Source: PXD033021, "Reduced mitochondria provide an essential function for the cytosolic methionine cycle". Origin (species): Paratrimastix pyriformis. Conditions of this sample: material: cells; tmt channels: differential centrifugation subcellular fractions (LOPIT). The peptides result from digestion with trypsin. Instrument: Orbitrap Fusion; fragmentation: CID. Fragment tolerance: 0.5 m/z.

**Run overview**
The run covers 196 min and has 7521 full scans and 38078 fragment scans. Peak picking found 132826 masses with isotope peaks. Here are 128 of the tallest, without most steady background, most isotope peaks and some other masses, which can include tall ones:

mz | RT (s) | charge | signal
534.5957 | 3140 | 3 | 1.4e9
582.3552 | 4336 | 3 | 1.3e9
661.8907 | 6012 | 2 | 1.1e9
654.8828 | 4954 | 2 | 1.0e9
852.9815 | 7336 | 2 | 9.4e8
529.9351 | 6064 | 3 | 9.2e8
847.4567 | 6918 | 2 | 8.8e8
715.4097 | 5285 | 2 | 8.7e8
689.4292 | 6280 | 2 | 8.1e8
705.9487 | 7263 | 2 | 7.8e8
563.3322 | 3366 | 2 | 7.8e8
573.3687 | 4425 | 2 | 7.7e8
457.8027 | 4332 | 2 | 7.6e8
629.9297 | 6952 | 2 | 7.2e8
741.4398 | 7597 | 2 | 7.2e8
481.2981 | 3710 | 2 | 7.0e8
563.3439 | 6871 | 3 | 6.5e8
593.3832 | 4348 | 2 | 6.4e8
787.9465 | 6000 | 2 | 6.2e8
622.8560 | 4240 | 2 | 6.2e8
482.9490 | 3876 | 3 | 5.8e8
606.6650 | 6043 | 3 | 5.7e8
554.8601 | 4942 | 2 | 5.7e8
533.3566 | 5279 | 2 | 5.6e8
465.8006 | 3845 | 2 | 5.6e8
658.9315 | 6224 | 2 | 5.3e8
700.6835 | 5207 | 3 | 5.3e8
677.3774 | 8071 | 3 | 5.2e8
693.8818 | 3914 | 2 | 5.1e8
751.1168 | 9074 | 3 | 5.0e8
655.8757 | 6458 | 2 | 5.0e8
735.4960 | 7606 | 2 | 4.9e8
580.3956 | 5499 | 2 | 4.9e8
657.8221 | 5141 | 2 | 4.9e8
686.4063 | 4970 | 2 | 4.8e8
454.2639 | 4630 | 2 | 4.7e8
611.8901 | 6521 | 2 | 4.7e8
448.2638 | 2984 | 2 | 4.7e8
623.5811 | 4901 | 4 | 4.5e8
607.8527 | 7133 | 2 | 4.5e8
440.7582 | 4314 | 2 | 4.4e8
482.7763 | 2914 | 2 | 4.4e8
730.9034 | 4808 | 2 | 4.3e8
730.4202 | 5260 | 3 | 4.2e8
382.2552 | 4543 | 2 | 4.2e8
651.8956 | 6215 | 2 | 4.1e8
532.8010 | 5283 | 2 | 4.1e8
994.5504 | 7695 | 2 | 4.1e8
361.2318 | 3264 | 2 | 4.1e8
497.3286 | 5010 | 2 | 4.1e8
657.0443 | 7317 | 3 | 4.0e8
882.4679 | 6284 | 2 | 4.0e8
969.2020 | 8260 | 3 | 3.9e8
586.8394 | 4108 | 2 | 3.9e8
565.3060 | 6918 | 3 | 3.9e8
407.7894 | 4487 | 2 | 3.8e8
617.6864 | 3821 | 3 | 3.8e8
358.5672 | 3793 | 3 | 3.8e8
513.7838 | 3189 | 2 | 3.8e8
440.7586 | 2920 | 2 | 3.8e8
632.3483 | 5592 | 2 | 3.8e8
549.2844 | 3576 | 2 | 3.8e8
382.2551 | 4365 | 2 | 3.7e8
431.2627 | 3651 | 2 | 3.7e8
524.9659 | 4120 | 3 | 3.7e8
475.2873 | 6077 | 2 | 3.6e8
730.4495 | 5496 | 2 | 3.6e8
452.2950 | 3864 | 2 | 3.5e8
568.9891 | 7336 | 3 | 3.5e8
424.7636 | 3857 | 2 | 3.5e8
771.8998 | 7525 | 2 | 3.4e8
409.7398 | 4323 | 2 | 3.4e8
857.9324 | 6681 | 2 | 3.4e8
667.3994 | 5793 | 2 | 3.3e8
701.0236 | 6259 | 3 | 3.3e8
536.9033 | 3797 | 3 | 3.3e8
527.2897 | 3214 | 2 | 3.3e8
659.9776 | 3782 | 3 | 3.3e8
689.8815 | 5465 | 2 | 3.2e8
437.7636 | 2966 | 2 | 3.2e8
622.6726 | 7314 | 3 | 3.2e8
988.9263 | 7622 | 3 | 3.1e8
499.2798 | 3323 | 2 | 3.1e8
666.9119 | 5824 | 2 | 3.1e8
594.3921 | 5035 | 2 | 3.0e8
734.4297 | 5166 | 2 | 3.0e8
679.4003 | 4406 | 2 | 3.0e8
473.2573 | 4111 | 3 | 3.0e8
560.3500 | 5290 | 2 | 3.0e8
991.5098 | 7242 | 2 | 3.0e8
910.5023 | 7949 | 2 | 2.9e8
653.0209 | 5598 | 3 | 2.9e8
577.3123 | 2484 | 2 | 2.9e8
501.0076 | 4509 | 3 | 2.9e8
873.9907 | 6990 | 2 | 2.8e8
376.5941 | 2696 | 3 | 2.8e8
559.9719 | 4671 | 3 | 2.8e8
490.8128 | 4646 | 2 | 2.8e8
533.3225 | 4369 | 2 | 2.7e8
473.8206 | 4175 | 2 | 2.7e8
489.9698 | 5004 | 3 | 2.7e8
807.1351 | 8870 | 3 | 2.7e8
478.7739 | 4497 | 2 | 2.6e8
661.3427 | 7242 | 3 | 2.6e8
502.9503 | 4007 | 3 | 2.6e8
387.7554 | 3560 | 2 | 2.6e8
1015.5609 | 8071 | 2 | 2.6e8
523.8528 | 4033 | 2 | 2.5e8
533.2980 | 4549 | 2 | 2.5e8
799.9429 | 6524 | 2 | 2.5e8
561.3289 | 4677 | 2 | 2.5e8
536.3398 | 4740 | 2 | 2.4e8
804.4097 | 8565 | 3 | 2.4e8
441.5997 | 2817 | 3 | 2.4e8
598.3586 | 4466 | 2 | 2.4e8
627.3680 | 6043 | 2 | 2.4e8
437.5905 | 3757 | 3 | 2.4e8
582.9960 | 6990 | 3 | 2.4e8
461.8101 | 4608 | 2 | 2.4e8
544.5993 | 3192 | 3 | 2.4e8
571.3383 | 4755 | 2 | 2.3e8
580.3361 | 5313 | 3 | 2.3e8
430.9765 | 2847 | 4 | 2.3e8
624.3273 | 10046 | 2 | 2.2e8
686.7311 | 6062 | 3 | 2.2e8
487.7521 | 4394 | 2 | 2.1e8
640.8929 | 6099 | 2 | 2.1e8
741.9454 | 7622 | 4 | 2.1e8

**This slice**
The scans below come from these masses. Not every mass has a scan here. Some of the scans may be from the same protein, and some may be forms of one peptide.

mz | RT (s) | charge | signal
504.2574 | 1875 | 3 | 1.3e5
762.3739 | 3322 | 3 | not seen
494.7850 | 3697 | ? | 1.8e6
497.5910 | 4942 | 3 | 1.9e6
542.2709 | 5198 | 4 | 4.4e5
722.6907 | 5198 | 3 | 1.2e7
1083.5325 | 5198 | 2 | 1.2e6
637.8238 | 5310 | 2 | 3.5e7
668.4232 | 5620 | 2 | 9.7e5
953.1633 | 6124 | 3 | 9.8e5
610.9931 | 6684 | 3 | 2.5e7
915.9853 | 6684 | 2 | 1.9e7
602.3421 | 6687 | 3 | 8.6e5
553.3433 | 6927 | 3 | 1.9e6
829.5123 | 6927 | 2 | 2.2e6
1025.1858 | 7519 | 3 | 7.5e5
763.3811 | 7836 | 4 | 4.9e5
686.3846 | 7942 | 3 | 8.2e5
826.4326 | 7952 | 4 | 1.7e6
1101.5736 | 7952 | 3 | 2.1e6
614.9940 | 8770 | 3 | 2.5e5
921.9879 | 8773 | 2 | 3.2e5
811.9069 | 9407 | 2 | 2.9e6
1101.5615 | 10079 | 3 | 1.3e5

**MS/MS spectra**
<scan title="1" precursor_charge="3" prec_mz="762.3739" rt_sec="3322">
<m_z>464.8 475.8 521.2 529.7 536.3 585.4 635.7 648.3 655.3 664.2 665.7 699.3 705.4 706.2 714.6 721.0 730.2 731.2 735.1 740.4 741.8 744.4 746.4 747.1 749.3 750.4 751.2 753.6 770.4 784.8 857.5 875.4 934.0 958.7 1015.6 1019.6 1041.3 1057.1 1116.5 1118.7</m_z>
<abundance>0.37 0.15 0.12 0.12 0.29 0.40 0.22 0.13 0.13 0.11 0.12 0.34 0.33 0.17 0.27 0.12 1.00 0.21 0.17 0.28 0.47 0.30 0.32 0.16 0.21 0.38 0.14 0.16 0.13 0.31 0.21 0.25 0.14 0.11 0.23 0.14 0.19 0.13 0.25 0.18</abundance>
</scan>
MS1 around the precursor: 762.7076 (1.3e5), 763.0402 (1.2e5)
Interpreted peaks: 464.8 [b7++] | 521.2 [b8++] | 536.3 [y2] | 585.4 [b9++] | 635.7 [b10++] | 655.3 [b11-H2O++] | 664.2 [b11++] | 699.3 [y3] | 749.3 [b13-H2O++] | 750.4 [b6-H2O or y11-H2O++] | 770.4 [y4] | 784.8 [b14-H2O++] | 857.5 [y5] | 875.4 [b15++] | 958.7 [y6] | 1015.6 [y7] | 1041.3 [b8] | 1116.5 [y8]
Top hit: (tmt)-GASHGEC(cam)IQTGTSAYC(cam)K(tmt), 99%
From: Tenascin (PAPYR_951, A0ABQ8UT77)

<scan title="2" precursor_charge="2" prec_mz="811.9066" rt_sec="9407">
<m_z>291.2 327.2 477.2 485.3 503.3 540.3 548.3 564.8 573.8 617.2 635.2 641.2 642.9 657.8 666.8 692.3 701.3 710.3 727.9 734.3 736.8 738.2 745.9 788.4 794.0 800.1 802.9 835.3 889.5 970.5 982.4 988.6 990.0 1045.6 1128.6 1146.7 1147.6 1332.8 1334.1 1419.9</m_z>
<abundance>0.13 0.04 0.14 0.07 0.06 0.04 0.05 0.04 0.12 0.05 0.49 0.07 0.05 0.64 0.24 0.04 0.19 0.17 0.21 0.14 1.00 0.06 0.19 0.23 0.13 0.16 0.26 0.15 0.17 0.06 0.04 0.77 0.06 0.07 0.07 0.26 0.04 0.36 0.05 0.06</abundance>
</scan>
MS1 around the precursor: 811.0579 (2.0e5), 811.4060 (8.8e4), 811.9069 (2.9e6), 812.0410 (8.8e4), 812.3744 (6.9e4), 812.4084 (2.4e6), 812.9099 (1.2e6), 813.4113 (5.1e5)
Interpreted peaks: 291.2 [y3] | 477.2 [y4] | 540.3 [b2] | 617.2 [y6-H2O] | 635.2 [y6] | 641.2 [b3] | 734.3 [y7] | 788.4 [b4] | 802.9 [parent-H2O++] | 835.3 [y8] | 889.5 [b5] | 970.5 [b6-H2O] | 982.4 [y9] | 988.6 [b6] | 1045.6 [b7] | 1128.6 [b8-H2O] | 1146.7 [b8] | 1147.6 [b8 M+1] | 1332.8 [b9] | 1419.9 [b10]
Top hit: (tmt)-FYTFTVGTWSAN, 99%
From: Tenascin (PAPYR_951, A0ABQ8UT77)

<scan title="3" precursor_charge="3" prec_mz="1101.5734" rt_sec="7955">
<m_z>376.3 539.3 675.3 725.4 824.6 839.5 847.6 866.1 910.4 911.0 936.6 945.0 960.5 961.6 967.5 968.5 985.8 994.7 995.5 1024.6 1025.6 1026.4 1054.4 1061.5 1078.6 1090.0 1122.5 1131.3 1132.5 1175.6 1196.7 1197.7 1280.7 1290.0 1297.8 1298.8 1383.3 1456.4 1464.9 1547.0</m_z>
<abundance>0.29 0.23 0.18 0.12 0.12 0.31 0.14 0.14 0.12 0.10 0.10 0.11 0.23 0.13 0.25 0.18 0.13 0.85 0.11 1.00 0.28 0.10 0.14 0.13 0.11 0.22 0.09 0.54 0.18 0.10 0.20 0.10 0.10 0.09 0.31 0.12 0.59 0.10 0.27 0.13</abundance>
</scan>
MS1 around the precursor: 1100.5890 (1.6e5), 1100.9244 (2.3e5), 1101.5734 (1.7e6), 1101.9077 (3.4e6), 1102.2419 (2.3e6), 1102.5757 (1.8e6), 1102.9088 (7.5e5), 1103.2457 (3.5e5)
Interpreted peaks: 376.3 [y1] | 539.3 [y2] | 675.3 [b4] | 725.4 [y3] | 824.6 [b13++] | 839.5 [y4] | 847.6 [b6] | 866.1 [b14-H2O++] | 910.4 [y5] | 945.0 [b16-H2O++] | 960.5 [b7] | 961.6 [b7 M+1] | 967.5 [y6] | 968.5 [y6 M+1] | 994.7 [b17-H2O++] | 1024.6 [y7] | 1025.6 [y7 M+1] | 1054.4 [b18++] | 1061.5 [b8] | 1078.6 [y8-NH3] | 1131.3 [b20-H2O++] | 1175.6 [b9] | 1196.7 [y9] | 1197.7 [y9 M+1] | 1280.7 [y10-NH3 or b24-H2O++] | 1290.0 [b24++] | 1297.8 [y10] | 1298.8 [y10 M+1] | 1547.0 [b12]
Top hit: (tmt)-NLAFTALTNDQQTTGTVTTAGGANWYK(tmt), 99%
From: Tenascin (PAPYR_951, A0ABQ8UT77)

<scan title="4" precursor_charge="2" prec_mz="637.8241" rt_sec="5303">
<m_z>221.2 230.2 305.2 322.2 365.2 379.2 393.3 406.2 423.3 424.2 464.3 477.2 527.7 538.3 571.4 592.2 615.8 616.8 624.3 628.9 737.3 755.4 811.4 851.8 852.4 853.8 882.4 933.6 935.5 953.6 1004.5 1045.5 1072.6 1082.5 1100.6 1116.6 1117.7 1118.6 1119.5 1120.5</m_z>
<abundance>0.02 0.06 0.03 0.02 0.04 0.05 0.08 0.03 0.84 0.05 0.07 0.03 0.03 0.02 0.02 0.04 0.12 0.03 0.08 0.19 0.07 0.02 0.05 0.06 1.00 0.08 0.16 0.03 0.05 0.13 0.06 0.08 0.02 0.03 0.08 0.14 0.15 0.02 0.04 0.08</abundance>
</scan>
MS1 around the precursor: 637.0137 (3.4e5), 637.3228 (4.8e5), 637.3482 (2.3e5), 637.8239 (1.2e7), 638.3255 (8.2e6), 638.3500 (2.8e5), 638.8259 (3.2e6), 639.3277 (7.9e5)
Interpreted peaks: 305.2 [y2-NH3] | 322.2 [y2] | 365.2 [a1] | 393.3 [b1] | 423.3 [y3] | 424.2 [y3 M+1] | 464.3 [b2] | 538.3 [y4] | 624.3 [b3] | 628.9 [parent-H2O++] | 737.3 [b4] | 811.4 [y6] | 852.4 [b5] | 882.4 [y7] | 935.5 [b6-H2O] | 953.6 [b6] | 1072.6 [a7] | 1082.5 [b7-H2O] | 1100.6 [b7]
Top hit: (tmt)-YAC(cam)LDTFR, 99%
From: Tenascin (PAPYR_951, A0ABQ8UT77)

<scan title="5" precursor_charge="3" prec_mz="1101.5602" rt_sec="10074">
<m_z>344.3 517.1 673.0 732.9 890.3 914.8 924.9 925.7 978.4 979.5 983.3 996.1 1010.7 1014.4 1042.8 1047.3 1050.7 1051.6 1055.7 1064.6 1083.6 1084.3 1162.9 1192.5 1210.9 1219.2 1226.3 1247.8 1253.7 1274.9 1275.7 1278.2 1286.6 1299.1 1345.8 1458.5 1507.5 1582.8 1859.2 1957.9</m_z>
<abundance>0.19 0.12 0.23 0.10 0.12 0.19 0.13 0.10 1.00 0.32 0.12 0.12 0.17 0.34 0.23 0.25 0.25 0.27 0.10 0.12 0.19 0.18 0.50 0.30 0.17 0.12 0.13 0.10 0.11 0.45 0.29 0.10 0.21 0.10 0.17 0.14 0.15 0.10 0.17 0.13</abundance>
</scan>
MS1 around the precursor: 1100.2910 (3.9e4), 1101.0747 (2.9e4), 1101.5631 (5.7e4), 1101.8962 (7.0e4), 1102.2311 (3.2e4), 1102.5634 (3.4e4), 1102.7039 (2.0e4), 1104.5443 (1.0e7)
Interpreted peaks: nothing assigned
Top hit: not identified

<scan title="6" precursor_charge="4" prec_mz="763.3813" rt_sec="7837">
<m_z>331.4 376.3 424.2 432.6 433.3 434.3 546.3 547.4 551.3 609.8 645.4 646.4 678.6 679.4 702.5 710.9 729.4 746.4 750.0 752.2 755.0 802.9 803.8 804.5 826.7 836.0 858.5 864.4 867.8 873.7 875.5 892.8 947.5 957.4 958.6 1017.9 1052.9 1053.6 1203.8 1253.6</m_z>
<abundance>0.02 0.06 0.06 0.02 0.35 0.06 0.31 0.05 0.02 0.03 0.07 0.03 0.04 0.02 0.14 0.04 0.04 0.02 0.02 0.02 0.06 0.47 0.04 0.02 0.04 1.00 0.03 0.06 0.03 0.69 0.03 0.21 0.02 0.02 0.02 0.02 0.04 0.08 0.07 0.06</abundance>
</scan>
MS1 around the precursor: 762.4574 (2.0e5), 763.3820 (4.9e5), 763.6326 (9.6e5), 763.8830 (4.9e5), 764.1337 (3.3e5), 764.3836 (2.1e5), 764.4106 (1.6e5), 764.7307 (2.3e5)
Interpreted peaks: 376.3 [y1] | 424.2 [b5++] | 433.3 [y2] | 434.3 [y2 M+1] | 546.3 [b2 or y3] | 645.4 [y4] | 646.4 [y4 M+1] | 702.5 [b16+++] | 729.4 [b11++] | 802.9 [b18+++] | 836.0 [y20+++ or b19+++] | 873.7 [b20+++] | 875.5 [y13++] | 892.8 [b21+++] | 1203.8 [b18++]
Top hit: (tmt)-RC(cam)DAN(deam)GFIHGVC(cam)TWEAWDVIGK(tmt), 85% or (tmt)-R(cit)C(cam)DANGFIHGVC(cam)TWEAWDVIGK(tmt), 5%
The peaks do not settle the modification site.
From: Tenascin (PAPYR_951, A0ABQ8UT77)

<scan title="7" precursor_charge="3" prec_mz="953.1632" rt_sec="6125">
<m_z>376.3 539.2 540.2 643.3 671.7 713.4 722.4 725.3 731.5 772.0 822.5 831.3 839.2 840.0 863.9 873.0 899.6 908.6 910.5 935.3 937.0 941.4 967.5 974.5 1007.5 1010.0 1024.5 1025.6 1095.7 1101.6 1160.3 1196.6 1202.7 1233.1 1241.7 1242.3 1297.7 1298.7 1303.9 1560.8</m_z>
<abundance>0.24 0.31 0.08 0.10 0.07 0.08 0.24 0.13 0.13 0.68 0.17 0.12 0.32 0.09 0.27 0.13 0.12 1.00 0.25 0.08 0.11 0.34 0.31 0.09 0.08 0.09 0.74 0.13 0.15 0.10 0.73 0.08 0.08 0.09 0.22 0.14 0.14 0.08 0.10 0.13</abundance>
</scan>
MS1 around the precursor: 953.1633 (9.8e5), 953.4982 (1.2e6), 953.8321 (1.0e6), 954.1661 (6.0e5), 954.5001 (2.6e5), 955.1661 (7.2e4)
Relative to scan 3, this peptide measures about 445.23 Da lighter. Recurring here: that scan's y1, y2, y3, y5, y6, y7, y9 and y10. Moved by the same mass, divided by the ion's charge: that scan's b12 to 1101.6 (b8 here), b18++ to 831.3 (b14++ here).
Interpreted peaks: 376.3 [y1] | 539.2 [y2] | 540.2 [y2 M+1] | 671.7 [b11-H2O++] | 713.4 [b5-NH3] | 722.4 [b12-H2O++] | 725.3 [y3] | 731.5 [b12++] | 772.0 [b13-H2O++] | 822.5 [y4-NH3 or b14-H2O++] | 831.3 [b14++] | 873.0 [b15-H2O++] | 908.6 [b16-H2O++] | 910.5 [y5] | 937.0 [b17-H2O++] | 967.5 [y6] | 974.5 [b18++] | 1007.5 [y7-NH3 or y17++] | 1010.0 [b19++] | 1024.5 [y7] | 1025.6 [y7 M+1] | 1095.7 [y8] | 1101.6 [b8] | 1160.3 [b21++] | 1196.6 [y9] | 1202.7 [b9] | 1233.1 [b22-H2O++ or b22-NH3++] | 1241.7 [b22++] | 1297.7 [y10] | 1298.7 [y10 M+1] | 1560.8 [b13]
Top hit: (tmt)-TALTNDQQTTGTVTTAGGANWYK(tmt), 99%
From: Tenascin (PAPYR_951, A0ABQ8UT77)

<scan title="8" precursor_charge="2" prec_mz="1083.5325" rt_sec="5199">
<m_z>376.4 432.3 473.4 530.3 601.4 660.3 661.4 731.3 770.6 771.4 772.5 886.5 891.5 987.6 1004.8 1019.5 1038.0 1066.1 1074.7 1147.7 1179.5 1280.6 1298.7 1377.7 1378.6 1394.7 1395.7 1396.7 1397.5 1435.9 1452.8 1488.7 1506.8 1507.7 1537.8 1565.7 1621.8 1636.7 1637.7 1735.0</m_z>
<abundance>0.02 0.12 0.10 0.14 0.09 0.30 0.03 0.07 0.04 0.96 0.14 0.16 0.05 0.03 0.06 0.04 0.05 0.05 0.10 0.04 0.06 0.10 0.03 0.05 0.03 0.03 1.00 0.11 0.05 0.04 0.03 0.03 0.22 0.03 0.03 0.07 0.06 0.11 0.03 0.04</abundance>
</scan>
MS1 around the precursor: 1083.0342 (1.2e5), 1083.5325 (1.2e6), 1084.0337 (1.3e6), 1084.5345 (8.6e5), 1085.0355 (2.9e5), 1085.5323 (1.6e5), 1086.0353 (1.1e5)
Interpreted peaks: 376.4 [y1] | 432.3 [b2] | 473.4 [y2] | 530.3 [y3] | 601.4 [y4] | 660.3 [b4] | 661.4 [b4 M+1] | 731.3 [b5] | 771.4 [y6] | 772.5 [y6 M+1] | 886.5 [y7] | 891.5 [b6] | 987.6 [y8] | 1019.5 [b7] | 1074.7 [parent-H2O++] | 1147.7 [y9] | 1179.5 [b8] | 1280.6 [b9] | 1377.7 [b10-H2O] | 1395.7 [b10] | 1396.7 [b10 M+1] | 1452.8 [b11] | 1488.7 [y12-H2O] | 1506.8 [y12] | 1507.7 [y12 M+1] | 1537.8 [a12] | 1565.7 [b12] | 1621.8 [y13] | 1636.7 [b13] | 1637.7 [b13 M+1] | 1735.0 [y14]
Top hit: (tmt)-SDLDAC(cam)QC(cam)TN(deam)GLAGPK(tmt), 98%
From: Tenascin (PAPYR_951, A0ABQ8UT77)

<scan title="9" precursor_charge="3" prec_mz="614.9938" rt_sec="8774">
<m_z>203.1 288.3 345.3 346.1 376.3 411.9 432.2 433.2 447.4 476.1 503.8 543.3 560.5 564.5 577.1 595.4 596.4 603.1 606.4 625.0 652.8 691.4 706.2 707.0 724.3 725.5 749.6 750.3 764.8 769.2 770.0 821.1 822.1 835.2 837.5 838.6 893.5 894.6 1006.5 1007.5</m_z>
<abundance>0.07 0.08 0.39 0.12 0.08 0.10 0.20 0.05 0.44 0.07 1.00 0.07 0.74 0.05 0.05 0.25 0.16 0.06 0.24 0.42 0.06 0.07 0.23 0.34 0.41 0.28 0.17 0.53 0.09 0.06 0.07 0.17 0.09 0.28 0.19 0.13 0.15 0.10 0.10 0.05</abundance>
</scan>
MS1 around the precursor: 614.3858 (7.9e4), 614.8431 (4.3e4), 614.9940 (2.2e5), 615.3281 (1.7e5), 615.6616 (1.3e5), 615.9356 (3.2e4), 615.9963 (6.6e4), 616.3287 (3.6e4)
Interpreted peaks: 288.3 [y2] | 345.3 [y3] | 411.9 [b5++] | 432.2 [y4] | 433.2 [y4 M+1] | 447.4 [b6++] | 476.1 [y8++] | 503.8 [b7++] | 560.5 [b8++] | 577.1 [y10++] | 595.4 [y5] | 625.0 [b9++] | 691.4 [b4] | 706.2 [b10++ or y6-H2O] | 724.3 [y6] | 750.3 [b11++] | 835.2 [b13++] | 837.5 [y7] | 838.6 [y7 M+1] | 893.5 [b6] | 894.6 [b6 M+1] | 1006.5 [b7] | 1007.5 [b7 M+1]
Top hit: (tmt)-TC(cam)TVMALLEYSGIR, 99%
From: Tenascin (PAPYR_951, A0ABQ8UT77)

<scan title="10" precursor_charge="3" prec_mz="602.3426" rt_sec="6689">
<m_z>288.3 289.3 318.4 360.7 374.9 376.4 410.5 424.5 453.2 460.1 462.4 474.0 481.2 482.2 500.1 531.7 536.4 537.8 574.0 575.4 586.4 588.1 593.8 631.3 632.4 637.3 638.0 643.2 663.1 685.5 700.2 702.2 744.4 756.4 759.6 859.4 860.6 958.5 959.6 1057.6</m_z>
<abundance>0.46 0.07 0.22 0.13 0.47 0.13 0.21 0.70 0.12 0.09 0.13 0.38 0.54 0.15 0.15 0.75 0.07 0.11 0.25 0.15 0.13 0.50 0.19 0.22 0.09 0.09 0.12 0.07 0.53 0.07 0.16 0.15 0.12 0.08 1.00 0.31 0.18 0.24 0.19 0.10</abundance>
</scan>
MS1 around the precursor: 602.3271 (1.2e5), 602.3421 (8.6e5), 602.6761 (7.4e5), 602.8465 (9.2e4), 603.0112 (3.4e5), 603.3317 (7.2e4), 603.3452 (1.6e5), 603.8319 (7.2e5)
Interpreted peaks: 288.3 [y2] | 318.4 [b4++] | 374.9 [b5++] | 424.5 [b6++] | 474.0 [b7++] | 481.2 [b2] | 482.2 [b2 M+1] | 531.7 [b8++] | 588.1 [b9++] | 631.3 [y5] | 632.4 [y5 M+1] | 637.3 [b10++] | 663.1 [y12++] | 702.2 [b11++] | 744.4 [y6] | 759.6 [b12++] | 859.4 [y7] | 860.6 [y7 M+1] | 958.5 [y8] | 1057.6 [y9]
Top hit: (tmt)-NHPGLVVDLVEDIR, 99%
From: Deoxyhypusine synthase (PAPYR_7741, A0ABQ8UEW5)

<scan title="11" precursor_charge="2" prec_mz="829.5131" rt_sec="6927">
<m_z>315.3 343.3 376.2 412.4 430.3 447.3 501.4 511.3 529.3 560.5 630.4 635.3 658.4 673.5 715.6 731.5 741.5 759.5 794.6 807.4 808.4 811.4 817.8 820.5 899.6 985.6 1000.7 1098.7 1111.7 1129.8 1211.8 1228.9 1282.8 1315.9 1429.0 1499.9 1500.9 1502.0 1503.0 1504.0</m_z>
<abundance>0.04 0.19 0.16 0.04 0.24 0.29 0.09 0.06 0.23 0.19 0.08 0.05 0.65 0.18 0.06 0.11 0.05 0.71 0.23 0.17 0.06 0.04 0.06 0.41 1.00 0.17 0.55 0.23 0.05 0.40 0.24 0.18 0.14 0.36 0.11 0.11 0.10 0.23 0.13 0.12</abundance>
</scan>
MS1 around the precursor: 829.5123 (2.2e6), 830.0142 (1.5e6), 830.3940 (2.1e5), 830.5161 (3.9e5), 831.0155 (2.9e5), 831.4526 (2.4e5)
Interpreted peaks: 315.3 [a1] | 343.3 [b1] | 376.2 [y1] | 412.4 [b2-H2O] | 430.3 [b2] | 447.3 [y2] | 501.4 [a3] | 511.3 [b3-H2O] | 529.3 [b3] | 560.5 [y3] | 630.4 [a4] | 658.4 [b4] | 673.5 [y4] | 731.5 [a5] | 741.5 [b5-H2O] | 759.5 [b5] | 820.5 [parent-H2O++] | 899.6 [y6] | 985.6 [b7] | 1000.7 [y7] | 1098.7 [b8] | 1111.7 [y8-H2O] | 1129.8 [y8] | 1211.8 [b9] | 1228.9 [y9] | 1282.8 [b10] | 1315.9 [y10]
Top hit: (tmt)-LSVETPEIIAK(tmt), 99%
From: CoA-binding domain protein (PAPYR_3934, A0ABQ8UM43)

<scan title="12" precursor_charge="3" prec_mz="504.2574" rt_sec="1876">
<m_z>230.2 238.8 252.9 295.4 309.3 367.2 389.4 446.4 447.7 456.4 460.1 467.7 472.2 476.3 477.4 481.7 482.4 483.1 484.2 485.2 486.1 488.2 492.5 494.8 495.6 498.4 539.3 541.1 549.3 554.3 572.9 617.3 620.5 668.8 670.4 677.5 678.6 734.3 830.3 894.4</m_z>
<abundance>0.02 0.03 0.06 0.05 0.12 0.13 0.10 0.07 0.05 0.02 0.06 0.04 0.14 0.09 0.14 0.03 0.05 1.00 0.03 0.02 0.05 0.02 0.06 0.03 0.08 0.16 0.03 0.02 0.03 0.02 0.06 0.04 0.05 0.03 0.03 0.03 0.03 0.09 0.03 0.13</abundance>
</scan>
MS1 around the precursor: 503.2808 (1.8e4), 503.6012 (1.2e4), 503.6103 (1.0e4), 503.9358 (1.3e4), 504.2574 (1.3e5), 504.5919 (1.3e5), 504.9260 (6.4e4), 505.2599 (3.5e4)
Interpreted peaks: 309.3 [b3++] | 367.2 [b1] | 389.4 [b4++] | 447.7 [y7++] | 476.3 [a2] | 481.7 [b6++] | 498.4 [parent-H2O+++] | 549.3 [y4] | 572.9 [y9++] | 617.3 [b3] | 620.5 [y5] | 668.8 [b9++] | 734.3 [y6] | 894.4 [y7]
Top hit: (tmt)-HHIC(cam)NANLM(ox)R, 99%
From: Deoxyhypusine synthase (PAPYR_7741, A0ABQ8UEW5)

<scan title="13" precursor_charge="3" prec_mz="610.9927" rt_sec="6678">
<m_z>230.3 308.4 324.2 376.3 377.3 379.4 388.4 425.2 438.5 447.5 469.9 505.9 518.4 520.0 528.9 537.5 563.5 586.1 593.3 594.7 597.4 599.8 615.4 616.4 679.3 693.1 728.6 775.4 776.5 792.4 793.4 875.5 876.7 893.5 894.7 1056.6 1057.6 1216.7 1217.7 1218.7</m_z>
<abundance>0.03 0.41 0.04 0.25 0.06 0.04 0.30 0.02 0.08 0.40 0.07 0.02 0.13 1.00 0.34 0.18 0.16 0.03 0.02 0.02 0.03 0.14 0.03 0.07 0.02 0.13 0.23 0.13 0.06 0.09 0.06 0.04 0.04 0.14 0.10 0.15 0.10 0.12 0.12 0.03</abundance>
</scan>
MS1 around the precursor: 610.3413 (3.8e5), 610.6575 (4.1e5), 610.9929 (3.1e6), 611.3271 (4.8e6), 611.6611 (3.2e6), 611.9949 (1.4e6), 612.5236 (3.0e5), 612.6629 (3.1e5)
Interpreted peaks: 308.4 [y4++] | 376.3 [y1] | 438.5 [b7-H2O++] | 447.5 [b7++ or y2] | 469.9 [y6++] | 518.4 [y3] | 520.0 [b8-H2O++] | 528.9 [b8++] | 537.5 [a3] | 597.4 [y4-H2O] | 599.8 [b9-H2O++] | 615.4 [y4] | 679.3 [b5] | 693.1 [b11++] | 728.6 [b12++] | 775.4 [y5] | 776.5 [y5 M+1] | 792.4 [b6] | 875.5 [b7-H2O] | 893.5 [b7] | 1056.6 [b8] | 1057.6 [b8 M+1] | 1216.7 [b9]
Top hit: (tmt)-FGMGGLTYC(cam)PAAK(tmt), 99%
From: Tenascin (PAPYR_951, A0ABQ8UT77)

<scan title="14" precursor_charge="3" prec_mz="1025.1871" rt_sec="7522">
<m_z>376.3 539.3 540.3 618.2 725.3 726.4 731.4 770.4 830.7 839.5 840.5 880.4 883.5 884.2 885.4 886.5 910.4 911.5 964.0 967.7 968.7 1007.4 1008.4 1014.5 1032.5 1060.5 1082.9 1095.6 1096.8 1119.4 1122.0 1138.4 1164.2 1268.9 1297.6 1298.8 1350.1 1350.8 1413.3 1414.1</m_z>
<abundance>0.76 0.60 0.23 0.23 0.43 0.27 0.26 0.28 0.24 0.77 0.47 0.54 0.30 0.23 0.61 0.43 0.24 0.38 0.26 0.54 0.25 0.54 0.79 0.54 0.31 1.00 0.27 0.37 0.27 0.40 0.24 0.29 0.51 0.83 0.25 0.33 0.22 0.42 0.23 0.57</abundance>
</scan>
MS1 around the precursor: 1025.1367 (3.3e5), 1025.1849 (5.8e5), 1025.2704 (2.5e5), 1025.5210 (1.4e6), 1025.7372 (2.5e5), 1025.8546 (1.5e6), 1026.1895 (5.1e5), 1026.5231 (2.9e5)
Against scan 3, the neutral mass is about 229.16 Da lighter. Recurring here: that scan's y1, y2, y3, y4, y5, y6 and y10. Moved by the same mass: scan 3's b6 to 618.2, b7 to 731.4.
Interpreted peaks: 376.3 [y1] | 539.3 [y2] | 540.3 [y2 M+1] | 618.2 [b6] | 725.3 [y3] | 726.4 [y3 M+1] | 731.4 [b7] | 839.5 [y4] | 840.5 [y4 M+1] | 910.4 [y5] | 967.7 [y6] | 968.7 [y6 M+1] | 1007.4 [y17++] | 1082.9 [b22++] | 1095.6 [y8] | 1096.8 [y8 M+1] | 1122.0 [y19++] | 1297.6 [y10] | 1350.1 [b26++]
Top hit: NLAFTALTNDQQTTGTVTTAGGANWYK(tmt), 90%
From: Tenascin (PAPYR_951, A0ABQ8UT77)

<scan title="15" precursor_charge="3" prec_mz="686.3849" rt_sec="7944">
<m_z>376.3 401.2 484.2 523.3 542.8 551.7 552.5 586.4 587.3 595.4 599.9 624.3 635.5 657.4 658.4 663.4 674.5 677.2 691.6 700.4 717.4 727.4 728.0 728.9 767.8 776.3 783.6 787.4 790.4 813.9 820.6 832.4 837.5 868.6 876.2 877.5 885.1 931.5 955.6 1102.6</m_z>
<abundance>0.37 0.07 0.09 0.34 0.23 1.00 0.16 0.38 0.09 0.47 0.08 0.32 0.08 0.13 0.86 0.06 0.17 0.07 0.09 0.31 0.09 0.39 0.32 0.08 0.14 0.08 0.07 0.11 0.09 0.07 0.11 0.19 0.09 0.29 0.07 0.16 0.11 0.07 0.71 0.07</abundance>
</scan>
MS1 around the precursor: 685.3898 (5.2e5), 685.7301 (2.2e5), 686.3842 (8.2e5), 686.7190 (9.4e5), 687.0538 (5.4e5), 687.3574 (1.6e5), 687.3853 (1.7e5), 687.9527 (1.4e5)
Interpreted peaks: 376.3 [y1] | 523.3 [y2] | 542.8 [y7-H2O++] | 551.7 [y7++] | 586.4 [y8-H2O++] | 595.4 [y8++] | 624.3 [y3] | 658.4 [b4] | 691.6 [y10-H2O++] | 700.4 [y10++] | 717.4 [b11++] | 767.8 [b12++] | 787.4 [y4] | 832.4 [b13-H2O++] | 868.6 [b6] | 955.6 [b7] | 1102.6 [y7]
Top hit: (tmt)-DITVPISPAM(ox)YTFK(tmt), 99%
From: Tenascin (PAPYR_951, A0ABQ8UT77)

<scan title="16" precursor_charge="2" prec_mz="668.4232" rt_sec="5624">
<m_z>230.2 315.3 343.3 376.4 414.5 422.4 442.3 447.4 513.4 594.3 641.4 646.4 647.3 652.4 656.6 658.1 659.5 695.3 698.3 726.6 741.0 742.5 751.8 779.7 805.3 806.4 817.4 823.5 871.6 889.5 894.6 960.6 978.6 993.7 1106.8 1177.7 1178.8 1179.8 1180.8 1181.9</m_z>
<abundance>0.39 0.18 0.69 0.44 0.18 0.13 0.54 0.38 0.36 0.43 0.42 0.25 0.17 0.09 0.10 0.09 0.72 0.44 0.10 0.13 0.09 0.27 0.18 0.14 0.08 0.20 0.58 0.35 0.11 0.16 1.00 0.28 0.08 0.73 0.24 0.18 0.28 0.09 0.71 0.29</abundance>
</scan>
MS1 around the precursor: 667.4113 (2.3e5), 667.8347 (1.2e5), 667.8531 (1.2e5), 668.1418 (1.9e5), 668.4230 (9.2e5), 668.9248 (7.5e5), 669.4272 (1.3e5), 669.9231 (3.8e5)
Interpreted peaks: 315.3 [a1] | 343.3 [b1] | 376.4 [y1] | 414.5 [a2] | 442.3 [b2] | 447.4 [y2] | 513.4 [b3] | 594.3 [y3] | 641.4 [b4] | 659.5 [parent-H2O++] | 695.3 [y4] | 742.5 [b5] | 823.5 [y5] | 871.6 [b6-H2O] | 889.5 [b6] | 894.6 [y6] | 960.6 [b7] | 993.7 [y7]
Top hit: (tmt)-LVAQTFAK(tmt), 99%
From: Deoxyhypusine synthase (PAPYR_7741, A0ABQ8UEW5)

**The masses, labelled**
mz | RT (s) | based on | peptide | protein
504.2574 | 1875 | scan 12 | (tmt)-HHIC(cam)NANLM(ox)R | Deoxyhypusine synthase (A0ABQ8UEW5)
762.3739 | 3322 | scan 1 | (tmt)-GASHGEC(cam)IQTGTSAYC(cam)K(tmt) | Tenascin (A0ABQ8UT77)
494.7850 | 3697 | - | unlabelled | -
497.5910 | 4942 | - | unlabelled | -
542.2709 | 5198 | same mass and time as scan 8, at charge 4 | (tmt)-SDLDAC(cam)QC(cam)TN(deam)GLAGPK(tmt) | Tenascin (A0ABQ8UT77)
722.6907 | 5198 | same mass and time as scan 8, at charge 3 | (tmt)-SDLDAC(cam)QC(cam)TN(deam)GLAGPK(tmt) | Tenascin (A0ABQ8UT77)
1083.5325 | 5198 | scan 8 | (tmt)-SDLDAC(cam)QC(cam)TN(deam)GLAGPK(tmt) | Tenascin (A0ABQ8UT77)
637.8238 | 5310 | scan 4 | (tmt)-YAC(cam)LDTFR | Tenascin (A0ABQ8UT77)
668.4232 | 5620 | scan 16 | (tmt)-LVAQTFAK(tmt) | Deoxyhypusine synthase (A0ABQ8UEW5)
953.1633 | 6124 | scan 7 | (tmt)-TALTNDQQTTGTVTTAGGANWYK(tmt) | Tenascin (A0ABQ8UT77)
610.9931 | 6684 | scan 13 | (tmt)-FGMGGLTYC(cam)PAAK(tmt) | Tenascin (A0ABQ8UT77)
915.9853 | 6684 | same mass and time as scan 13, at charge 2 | (tmt)-FGMGGLTYC(cam)PAAK(tmt) | Tenascin (A0ABQ8UT77)
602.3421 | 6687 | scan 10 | (tmt)-NHPGLVVDLVEDIR | Deoxyhypusine synthase (A0ABQ8UEW5)
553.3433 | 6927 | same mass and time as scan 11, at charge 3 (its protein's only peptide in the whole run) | (tmt)-LSVETPEIIAK(tmt) | CoA-binding domain protein (A0ABQ8UM43) (rests on one peptide)
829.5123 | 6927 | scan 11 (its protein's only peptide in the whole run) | (tmt)-LSVETPEIIAK(tmt) | CoA-binding domain protein (A0ABQ8UM43) (rests on one peptide)
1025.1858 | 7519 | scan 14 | NLAFTALTNDQQTTGTVTTAGGANWYK(tmt) | Tenascin (A0ABQ8UT77)
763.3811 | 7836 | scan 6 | (tmt)-RC(cam)DAN(deam)GFIHGVC(cam)TWEAWDVIGK(tmt) (site uncertain) | Tenascin (A0ABQ8UT77)
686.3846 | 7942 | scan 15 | (tmt)-DITVPISPAM(ox)YTFK(tmt) | Tenascin (A0ABQ8UT77)
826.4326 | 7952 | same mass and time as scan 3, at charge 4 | (tmt)-NLAFTALTNDQQTTGTVTTAGGANWYK(tmt) | Tenascin (A0ABQ8UT77)
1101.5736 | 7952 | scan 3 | (tmt)-NLAFTALTNDQQTTGTVTTAGGANWYK(tmt) | Tenascin (A0ABQ8UT77)
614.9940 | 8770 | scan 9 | (tmt)-TC(cam)TVMALLEYSGIR | Tenascin (A0ABQ8UT77)
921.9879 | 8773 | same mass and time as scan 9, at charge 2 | (tmt)-TC(cam)TVMALLEYSGIR | Tenascin (A0ABQ8UT77)
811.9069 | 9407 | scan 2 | (tmt)-FYTFTVGTWSAN | Tenascin (A0ABQ8UT77)
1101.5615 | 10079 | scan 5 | unlabelled | -

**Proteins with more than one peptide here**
- Scans 1, 2, 3, 4, 6, 7, 8, 9, 13, 14 and 15: 10 peptides of Tenascin (PAPYR_951, A0ABQ8UT77). These scans cover residues 2260-2273, 2414-2425, 2627-2640, 2736-2762, 2790-2802, 3035-3064, 3108-3124 and 3440-3455 of its 3574 residues.
- Scans 10, 12 and 16: 3 peptides of Deoxyhypusine synthase (PAPYR_7741, A0ABQ8UEW5). These scans cover residues 229-242, 266-275 and 328-335 of its 366 residues.